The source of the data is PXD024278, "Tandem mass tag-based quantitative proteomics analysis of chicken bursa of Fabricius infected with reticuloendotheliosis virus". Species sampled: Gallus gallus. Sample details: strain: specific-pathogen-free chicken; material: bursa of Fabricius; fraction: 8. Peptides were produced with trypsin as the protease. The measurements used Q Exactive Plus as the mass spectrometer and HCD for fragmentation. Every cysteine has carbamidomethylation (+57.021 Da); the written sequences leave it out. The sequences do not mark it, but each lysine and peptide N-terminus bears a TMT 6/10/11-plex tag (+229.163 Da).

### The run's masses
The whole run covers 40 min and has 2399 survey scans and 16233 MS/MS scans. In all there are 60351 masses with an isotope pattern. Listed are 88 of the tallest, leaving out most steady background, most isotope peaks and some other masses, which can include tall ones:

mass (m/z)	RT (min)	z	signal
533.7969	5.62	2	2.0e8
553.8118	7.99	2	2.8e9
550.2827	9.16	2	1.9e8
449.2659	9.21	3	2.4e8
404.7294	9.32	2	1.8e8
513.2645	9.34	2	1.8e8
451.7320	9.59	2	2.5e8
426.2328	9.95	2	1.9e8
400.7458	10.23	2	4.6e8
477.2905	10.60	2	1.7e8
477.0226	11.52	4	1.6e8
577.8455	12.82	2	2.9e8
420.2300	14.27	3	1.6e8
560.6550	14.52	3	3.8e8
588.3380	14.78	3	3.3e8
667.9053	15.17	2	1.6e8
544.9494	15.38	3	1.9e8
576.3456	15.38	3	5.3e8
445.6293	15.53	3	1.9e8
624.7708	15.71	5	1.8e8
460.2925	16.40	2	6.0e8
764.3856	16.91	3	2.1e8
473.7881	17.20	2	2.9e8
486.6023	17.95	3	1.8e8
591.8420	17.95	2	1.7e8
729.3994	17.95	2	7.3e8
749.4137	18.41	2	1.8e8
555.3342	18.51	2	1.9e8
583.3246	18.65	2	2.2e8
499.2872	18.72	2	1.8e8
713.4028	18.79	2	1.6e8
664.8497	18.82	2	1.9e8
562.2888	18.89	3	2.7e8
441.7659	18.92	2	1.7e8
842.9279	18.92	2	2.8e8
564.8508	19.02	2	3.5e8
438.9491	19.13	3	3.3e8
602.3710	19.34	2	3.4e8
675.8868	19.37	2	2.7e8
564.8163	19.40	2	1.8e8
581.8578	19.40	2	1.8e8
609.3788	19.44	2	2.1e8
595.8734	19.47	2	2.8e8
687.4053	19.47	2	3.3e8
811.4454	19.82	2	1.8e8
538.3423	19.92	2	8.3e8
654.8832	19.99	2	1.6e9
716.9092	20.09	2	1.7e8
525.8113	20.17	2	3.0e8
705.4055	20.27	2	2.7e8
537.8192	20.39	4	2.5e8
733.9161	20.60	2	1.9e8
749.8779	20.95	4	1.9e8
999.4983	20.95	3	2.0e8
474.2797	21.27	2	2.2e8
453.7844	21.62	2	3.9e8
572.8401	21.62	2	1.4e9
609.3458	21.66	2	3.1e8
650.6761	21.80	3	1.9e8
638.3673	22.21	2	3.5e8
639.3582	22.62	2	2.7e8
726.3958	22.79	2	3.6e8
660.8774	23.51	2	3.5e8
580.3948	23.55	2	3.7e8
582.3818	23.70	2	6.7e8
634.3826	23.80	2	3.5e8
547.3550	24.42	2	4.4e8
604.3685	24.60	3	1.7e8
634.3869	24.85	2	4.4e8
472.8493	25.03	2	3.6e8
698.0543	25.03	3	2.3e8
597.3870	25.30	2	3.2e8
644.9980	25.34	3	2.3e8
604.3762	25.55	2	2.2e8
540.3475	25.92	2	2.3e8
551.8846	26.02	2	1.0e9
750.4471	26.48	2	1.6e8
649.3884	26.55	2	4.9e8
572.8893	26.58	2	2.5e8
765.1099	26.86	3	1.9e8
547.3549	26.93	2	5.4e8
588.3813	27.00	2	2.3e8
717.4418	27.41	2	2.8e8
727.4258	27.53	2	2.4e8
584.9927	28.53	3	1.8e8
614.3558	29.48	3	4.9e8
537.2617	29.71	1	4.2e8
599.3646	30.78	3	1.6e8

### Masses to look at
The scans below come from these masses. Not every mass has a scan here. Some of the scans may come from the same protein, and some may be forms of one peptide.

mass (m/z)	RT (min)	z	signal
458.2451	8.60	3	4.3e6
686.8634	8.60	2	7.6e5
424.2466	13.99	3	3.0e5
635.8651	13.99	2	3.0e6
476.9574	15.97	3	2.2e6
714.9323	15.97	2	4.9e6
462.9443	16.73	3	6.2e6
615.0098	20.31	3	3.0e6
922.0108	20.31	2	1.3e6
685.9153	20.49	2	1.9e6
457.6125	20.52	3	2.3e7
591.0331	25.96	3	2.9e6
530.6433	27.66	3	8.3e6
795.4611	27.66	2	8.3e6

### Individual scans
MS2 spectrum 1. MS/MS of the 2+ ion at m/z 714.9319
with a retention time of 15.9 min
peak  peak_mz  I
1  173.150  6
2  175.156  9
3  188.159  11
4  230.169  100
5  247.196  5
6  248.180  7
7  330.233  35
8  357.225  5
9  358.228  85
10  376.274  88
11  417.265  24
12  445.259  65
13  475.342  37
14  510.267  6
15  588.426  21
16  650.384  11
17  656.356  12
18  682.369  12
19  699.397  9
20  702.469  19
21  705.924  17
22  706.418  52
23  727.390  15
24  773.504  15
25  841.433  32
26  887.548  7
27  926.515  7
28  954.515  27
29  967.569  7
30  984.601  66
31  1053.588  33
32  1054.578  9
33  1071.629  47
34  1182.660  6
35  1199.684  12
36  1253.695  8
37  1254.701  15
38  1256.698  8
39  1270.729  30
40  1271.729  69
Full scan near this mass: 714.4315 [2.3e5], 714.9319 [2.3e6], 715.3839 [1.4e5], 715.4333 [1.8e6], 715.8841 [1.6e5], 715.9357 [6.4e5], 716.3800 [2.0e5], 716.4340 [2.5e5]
Assignment: QSPNANLVK
Estimated probability: 99%
Not ruled out: none in contention
Peak assignments: 230.169 -> intact tag | 330.233 -> a1 | 358.228 -> b1 | 376.274 -> y1 | 417.265 -> a2 | 445.259 -> b2 | 475.342 -> y2 | 510.267 -> int. PNANL | 588.426 -> y3 | 656.356 -> b4 | 699.397 -> a5 | 702.469 -> y4 | 705.924 -> precursor-H2O(2+) | 706.418 -> precursor-NH3(2+) | 727.390 -> b5 | 773.504 -> y5 | 841.433 -> b6 | 887.548 -> y6 | 954.515 -> b7 | 967.569 -> y7-NH3 | 984.601 -> y7 | 1053.588 -> b8 | 1071.629 -> y8

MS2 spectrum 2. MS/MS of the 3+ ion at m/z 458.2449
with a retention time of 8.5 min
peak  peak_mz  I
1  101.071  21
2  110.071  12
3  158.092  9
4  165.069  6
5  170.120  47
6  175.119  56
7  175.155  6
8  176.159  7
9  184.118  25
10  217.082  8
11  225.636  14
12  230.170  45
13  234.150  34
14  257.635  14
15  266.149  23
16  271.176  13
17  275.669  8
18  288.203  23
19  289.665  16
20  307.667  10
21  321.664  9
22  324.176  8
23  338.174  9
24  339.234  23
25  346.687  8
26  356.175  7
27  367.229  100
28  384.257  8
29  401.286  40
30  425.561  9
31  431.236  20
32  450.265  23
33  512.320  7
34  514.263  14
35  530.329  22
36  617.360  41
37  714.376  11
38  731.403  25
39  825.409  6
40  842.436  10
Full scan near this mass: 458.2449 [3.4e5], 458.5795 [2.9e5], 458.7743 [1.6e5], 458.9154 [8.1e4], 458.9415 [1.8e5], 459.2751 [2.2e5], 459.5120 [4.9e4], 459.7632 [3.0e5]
Assignment: HM[Oxidation]QNSEIIR
Estimated probability: 99%
Not ruled out: none in contention
Peak assignments: 101.071 -> Q immonium | 110.071 -> H immonium | 158.092 -> y1-NH3 | 175.119 -> y1 | 184.118 -> b1(2+) | 217.082 -> int. SE | 230.170 -> intact tag | 257.635 -> b2(2+) | 271.176 -> y2-NH3 | 288.203 -> y2 | 321.664 -> b3(2+) | 339.234 -> a1 | 367.229 -> b1 | 384.257 -> y3-NH3 | 401.286 -> y3 | 450.265 -> b2-CH4SO | 512.320 -> y4-H2O | 514.263 -> b2 | 530.329 -> y4 | 617.360 -> y5 | 714.376 -> y6-NH3 | 731.403 -> y6 | 842.436 -> y7-NH3

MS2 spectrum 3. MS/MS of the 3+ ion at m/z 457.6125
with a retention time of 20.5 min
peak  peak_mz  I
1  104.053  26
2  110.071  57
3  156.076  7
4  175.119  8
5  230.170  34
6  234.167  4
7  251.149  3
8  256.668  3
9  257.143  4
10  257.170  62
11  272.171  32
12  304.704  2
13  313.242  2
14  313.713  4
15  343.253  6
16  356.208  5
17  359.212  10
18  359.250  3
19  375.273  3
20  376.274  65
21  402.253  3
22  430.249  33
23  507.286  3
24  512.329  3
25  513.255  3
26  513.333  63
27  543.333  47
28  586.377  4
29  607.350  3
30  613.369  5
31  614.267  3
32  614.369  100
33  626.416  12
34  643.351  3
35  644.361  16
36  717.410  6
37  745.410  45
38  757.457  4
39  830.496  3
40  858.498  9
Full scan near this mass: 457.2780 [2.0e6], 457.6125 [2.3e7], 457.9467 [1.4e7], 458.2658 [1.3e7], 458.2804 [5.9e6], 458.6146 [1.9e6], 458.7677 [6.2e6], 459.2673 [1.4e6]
Assignment: EAIAMLHK
Estimated probability: 99%
Not ruled out: none in contention
Peak assignments: 104.053 -> M immonium | 110.071 -> H immonium | 230.170 -> intact tag | 251.149 -> int. LH | 257.170 -> y2(2+) | 313.713 -> y3(2+) | 359.212 -> b1 | 359.250 -> y1-NH3 | 376.274 -> y1 | 402.253 -> a2 | 430.249 -> b2 | 513.333 -> y2 | 543.333 -> b3 | 586.377 -> a4 | 614.369 -> b4 | 626.416 -> y3 | 717.410 -> a5 | 745.410 -> b5 | 757.457 -> y4 | 830.496 -> a6 | 858.498 -> b6

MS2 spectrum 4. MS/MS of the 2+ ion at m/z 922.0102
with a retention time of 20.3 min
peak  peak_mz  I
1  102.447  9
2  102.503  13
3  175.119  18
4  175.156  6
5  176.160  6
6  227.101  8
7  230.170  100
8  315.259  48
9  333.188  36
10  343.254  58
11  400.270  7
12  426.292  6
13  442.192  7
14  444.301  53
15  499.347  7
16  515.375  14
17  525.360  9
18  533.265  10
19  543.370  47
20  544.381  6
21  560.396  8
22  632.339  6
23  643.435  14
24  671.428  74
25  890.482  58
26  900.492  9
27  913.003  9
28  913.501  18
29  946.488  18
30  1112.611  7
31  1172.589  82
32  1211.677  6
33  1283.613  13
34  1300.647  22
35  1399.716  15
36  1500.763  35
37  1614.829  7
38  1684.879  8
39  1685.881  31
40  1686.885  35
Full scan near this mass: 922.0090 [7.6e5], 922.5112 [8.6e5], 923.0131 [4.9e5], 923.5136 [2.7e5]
Assignment: ITVQPESQVVAEGTR
Estimated probability: 99%
Not ruled out: none in contention
Peak assignments: 175.119 -> y1 | 227.101 -> int. PE | 230.170 -> intact tag | 315.259 -> a1 | 333.188 -> y3 | 343.254 -> b1 | 426.292 -> b2-H2O | 442.192 -> int. QPES | 444.301 -> b2 | 515.375 -> a3 | 525.360 -> b3-H2O | 533.265 -> y5 | 543.370 -> b3 | 632.339 -> y6 | 643.435 -> a4 | 671.428 -> b4 | 913.003 -> precursor-H2O(2+) | 913.501 -> precursor-NH3(2+) | 946.488 -> y9 | 1112.611 -> b8 | 1172.589 -> y11 | 1211.677 -> b9 | 1283.613 -> y12-NH3 | 1300.647 -> y12 | 1399.716 -> y13 | 1500.763 -> y14

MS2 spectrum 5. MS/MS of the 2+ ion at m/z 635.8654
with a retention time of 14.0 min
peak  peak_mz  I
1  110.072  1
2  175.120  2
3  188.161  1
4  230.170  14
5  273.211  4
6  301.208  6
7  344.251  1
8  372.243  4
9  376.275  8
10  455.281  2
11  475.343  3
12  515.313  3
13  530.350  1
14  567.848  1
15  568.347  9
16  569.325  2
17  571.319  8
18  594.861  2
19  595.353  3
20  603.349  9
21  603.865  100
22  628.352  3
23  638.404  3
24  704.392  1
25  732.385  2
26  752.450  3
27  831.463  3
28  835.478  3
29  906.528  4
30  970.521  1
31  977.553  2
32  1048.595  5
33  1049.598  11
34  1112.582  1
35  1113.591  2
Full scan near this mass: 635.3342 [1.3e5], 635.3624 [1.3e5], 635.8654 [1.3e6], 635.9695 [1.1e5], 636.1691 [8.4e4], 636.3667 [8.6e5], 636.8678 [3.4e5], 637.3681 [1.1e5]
Assignment: AAM[Oxidation]NYVK
Estimated probability: 90%
Not ruled out: none in contention
Peak assignments: 230.170 -> intact tag | 273.211 -> a1 | 301.208 -> b1 | 344.251 -> a2 | 372.243 -> b2 | 376.275 -> y1 | 455.281 -> b3-CH4SO | 475.343 -> y2 | 569.325 -> b4-CH4SO | 603.865 -> precursor-CH4SO(2+) | 638.404 -> y3 | 732.385 -> b5-CH4SO | 752.450 -> y4 | 906.528 -> y6-CH4SO | 970.521 -> y6

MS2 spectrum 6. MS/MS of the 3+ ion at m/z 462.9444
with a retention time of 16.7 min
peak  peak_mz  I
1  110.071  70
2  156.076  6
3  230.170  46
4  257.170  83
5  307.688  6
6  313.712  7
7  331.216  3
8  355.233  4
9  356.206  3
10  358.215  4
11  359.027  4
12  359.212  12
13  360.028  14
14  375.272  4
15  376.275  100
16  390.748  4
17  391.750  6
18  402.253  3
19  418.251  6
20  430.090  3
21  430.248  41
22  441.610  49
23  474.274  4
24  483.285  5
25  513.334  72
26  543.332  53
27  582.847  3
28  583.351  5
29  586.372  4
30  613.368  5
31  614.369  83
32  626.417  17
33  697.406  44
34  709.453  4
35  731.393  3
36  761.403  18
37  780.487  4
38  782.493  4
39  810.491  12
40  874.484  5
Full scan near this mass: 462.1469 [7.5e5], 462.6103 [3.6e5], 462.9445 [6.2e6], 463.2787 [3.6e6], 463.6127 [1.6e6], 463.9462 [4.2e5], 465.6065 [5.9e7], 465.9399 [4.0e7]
Against scan 3, the neutral mass is about 16.00 Da heavier. Shared peaks include scan 3's b2, b3, b4, y1, y2, y2(2+), y3 and y3(2+). Shifted by that mass: scan 3's b5 to 761.403, b6 to 874.484.
Assignment: EAIAM[Oxidation]LHK
Estimated probability: 99%
Not ruled out: none in contention
Peak assignments: 110.071 -> H immonium | 230.170 -> intact tag | 257.170 -> y2(2+) | 313.712 -> y3(2+) | 331.216 -> a1 | 359.212 -> b1 | 376.275 -> y1 | 402.253 -> a2 | 430.248 -> b2 | 441.610 -> precursor-CH4SO(3+) | 513.334 -> y2 | 543.332 -> b3 | 586.372 -> a4 | 614.369 -> b4 | 626.417 -> y3 | 697.406 -> b5-CH4SO | 709.453 -> y4-CH4SO | 761.403 -> b5 | 780.487 -> y5-CH4SO | 810.491 -> b6-CH4SO | 874.484 -> b6

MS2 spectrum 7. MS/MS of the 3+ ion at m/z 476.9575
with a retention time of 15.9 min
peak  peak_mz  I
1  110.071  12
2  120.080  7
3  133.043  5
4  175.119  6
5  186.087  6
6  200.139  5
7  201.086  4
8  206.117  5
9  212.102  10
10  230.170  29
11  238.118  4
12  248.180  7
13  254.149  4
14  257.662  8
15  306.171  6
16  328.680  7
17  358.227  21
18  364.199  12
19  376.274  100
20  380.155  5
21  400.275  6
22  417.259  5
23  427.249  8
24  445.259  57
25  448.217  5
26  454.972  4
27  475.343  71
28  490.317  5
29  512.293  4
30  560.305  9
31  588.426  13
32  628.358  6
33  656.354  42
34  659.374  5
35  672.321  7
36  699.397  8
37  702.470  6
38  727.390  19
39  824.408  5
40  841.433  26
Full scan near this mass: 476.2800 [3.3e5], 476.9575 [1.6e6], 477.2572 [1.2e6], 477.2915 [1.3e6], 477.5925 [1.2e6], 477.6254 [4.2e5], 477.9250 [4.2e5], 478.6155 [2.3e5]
The same neutral mass as scan 1, in a different charge state and at about the same time. Shared peaks include scan 1's b2, b4, b5, b6, y1, y2, y3 and y4.
Assignment: QSPNANLVK
Estimated probability: 99%
Not ruled out: none in contention
Peak assignments: 186.087 -> int. NA | 212.102 -> int. PN | 230.170 -> intact tag | 358.227 -> b1 | 376.274 -> y1 | 427.249 -> b2-H2O | 445.259 -> b2 | 475.343 -> y2 | 588.426 -> y3 | 628.358 -> a4 | 656.354 -> b4 | 699.397 -> a5 | 702.470 -> y4 | 727.390 -> b5 | 824.408 -> b6-NH3 | 841.433 -> b6
Looks chimeric with: AVCVVCHLSR [z=3] - 175.119 -> y1 | 400.275 -> b2 | 512.293 -> y4 | 560.305 -> b3 | 659.374 -> b4 | 672.321 -> y5

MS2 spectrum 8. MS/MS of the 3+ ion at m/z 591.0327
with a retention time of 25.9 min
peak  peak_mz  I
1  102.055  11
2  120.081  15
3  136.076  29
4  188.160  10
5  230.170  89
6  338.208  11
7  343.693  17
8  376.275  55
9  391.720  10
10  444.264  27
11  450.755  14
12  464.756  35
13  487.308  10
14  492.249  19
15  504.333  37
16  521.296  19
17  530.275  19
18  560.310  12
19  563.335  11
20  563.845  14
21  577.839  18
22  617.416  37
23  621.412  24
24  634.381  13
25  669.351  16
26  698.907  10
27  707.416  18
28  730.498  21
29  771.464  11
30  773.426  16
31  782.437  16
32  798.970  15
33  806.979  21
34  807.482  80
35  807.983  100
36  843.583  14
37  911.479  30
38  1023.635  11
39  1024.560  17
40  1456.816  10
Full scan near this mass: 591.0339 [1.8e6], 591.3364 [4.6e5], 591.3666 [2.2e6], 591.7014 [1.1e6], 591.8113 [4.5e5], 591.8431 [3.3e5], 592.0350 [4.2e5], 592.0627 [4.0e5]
Assignment: ANDRLELLLQK
Estimated probability: 99%
Not ruled out: none in contention
Peak assignments: 102.055 -> E immonium | 230.170 -> intact tag | 343.693 -> b4(2+) | 376.275 -> y1 | 391.720 -> b5-NH3(2+) | 464.756 -> b6(2+) | 487.308 -> y2-NH3 | 504.333 -> y2 | 521.296 -> b7(2+) | 530.275 -> b3 | 577.839 -> b8(2+) | 617.416 -> y3 | 621.412 -> y8(2+) | 634.381 -> b9(2+) | 669.351 -> b4-NH3 | 730.498 -> y4 | 782.437 -> b5-NH3 | 843.583 -> y5 | 911.479 -> b6-NH3 | 1024.560 -> b7-NH3

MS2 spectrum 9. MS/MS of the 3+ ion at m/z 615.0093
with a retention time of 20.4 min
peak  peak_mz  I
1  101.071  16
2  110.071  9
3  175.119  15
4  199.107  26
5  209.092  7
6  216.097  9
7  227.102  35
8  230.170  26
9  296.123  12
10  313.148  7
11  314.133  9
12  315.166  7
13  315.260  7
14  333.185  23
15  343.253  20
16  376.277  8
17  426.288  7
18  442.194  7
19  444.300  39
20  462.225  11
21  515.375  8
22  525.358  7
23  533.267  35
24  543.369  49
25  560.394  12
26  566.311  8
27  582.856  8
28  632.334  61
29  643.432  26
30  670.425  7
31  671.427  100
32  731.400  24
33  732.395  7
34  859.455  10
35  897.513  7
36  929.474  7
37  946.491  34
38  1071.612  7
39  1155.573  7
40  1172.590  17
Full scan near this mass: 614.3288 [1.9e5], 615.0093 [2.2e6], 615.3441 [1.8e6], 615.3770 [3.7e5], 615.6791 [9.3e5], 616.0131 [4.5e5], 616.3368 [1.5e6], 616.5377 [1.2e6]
Same neutral mass as scan 4, in a different charge state and at about the same time. Recurring here: scan 4's b3, b4, y1, y3, y5, y6, y9 and y11.
Assignment: ITVQPESQVVAEGTR
Estimated probability: 99%
Not ruled out: none in contention
Peak assignments: 101.071 -> Q immonium | 175.119 -> y1 | 199.107 -> int. PE-CO | 209.092 -> int. PE-H2O | 216.097 -> int. SQ | 227.102 -> int. PE | 230.170 -> intact tag | 296.123 -> int. PES-H2O | 314.133 -> int. PES | 315.166 -> int. SQV | 315.260 -> a1 | 333.185 -> y3 | 343.253 -> b1 | 426.288 -> b2-H2O | 442.194 -> int. QPES | 444.300 -> b2 | 462.225 -> y4 | 515.375 -> a3 | 525.358 -> b3-H2O | 533.267 -> y5 | 543.369 -> b3 | 632.334 -> y6 | 643.432 -> a4 | 671.427 -> b4 | 731.400 -> y7 | 859.455 -> y8 | 897.513 -> b6 | 929.474 -> y9-NH3 | 946.491 -> y9 | 1155.573 -> y11-NH3 | 1172.590 -> y11

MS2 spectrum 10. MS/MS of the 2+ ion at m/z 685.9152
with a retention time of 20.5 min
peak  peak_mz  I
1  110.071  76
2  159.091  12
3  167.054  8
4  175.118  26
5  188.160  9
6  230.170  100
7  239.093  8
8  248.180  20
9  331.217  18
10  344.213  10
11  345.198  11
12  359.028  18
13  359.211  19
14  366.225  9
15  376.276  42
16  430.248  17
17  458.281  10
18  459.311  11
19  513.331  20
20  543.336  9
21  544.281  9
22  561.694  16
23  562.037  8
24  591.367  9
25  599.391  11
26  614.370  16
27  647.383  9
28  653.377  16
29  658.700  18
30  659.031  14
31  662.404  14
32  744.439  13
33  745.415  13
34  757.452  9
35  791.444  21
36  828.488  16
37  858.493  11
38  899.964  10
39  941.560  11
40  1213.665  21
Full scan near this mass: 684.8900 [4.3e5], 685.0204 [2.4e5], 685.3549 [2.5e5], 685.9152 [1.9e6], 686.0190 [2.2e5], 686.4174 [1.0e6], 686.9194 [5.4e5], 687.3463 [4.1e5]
The same neutral mass as scan 3, at another charge and at about the same time. Recurring here: that scan's b2, b3, b4, b5, b6, y1, y2 and y4.
Assignment: EAIAMLHK
Estimated probability: 99%
Not ruled out: none in contention
Peak assignments: 110.071 -> H immonium | 230.170 -> intact tag | 331.217 -> a1 | 359.211 -> b1 | 376.276 -> y1 | 430.248 -> b2 | 513.331 -> y2 | 543.336 -> b3 | 614.370 -> b4 | 745.415 -> b5 | 757.452 -> y4 | 828.488 -> y5 | 858.493 -> b6

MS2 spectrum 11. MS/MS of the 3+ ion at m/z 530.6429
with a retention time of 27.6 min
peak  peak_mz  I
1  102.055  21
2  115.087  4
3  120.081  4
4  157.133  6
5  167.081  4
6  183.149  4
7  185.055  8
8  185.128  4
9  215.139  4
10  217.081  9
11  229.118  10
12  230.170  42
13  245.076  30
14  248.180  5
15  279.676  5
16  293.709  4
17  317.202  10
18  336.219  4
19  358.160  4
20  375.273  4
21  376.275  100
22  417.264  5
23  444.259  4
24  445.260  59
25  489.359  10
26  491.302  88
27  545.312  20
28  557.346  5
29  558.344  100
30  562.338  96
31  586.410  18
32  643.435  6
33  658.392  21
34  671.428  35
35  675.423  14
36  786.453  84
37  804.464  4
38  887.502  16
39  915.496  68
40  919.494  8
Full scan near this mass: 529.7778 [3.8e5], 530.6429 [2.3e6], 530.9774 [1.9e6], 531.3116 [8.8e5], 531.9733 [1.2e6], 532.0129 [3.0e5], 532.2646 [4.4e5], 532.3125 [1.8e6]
Assignment: SQLIDELADK
Estimated probability: 99%
Not ruled out: none in contention
Peak assignments: 102.055 -> E immonium | 157.133 -> int. LA-CO | 185.128 -> int. LA | 217.081 -> int. DE-CO | 229.118 -> int. ID | 230.170 -> intact tag | 245.076 -> int. DE | 317.202 -> b1 | 358.160 -> int. IDE | 376.275 -> y1 | 417.264 -> a2 | 445.260 -> b2 | 491.302 -> y2 | 545.312 -> y3-NH3 | 558.344 -> b3 | 562.338 -> y3 | 643.435 -> a4 | 658.392 -> y4-NH3 | 671.428 -> b4 | 675.423 -> y4 | 786.453 -> b5 | 804.464 -> y5 | 887.502 -> a6 | 915.496 -> b6 | 919.494 -> y6

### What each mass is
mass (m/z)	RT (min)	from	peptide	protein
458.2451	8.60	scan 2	HM[Oxidation]QNSEIIR	STAG2
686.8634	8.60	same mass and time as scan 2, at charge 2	HM[Oxidation]QNSEIIR	STAG2
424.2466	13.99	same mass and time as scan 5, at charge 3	AAM[Oxidation]NYVK	STAG2
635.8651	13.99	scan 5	AAM[Oxidation]NYVK	STAG2
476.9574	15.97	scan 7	QSPNANLVK	STAG2
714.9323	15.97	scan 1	QSPNANLVK	STAG2
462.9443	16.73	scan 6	EAIAM[Oxidation]LHK	STAG2
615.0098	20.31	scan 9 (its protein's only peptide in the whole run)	ITVQPESQVVAEGTR	PCASP2 (rests on one peptide)
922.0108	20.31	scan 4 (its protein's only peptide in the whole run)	ITVQPESQVVAEGTR	PCASP2 (rests on one peptide)
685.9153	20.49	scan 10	EAIAMLHK	STAG2
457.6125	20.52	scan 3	EAIAMLHK	STAG2
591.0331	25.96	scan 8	ANDRLELLLQK	STAG2
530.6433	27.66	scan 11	SQLIDELADK	STAG2
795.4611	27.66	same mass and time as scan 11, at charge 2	SQLIDELADK	STAG2

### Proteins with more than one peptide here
- Scans 1, 2, 3, 5, 6, 7, 8, 10 and 11: 6 peptides of Cohesin subunit SA (STAG2, A0A8V0YJI9). These scans cover residues 137-145, 259-269, 451-459, 652-661, 965-972 and 1170-1176 of its 1260 residues.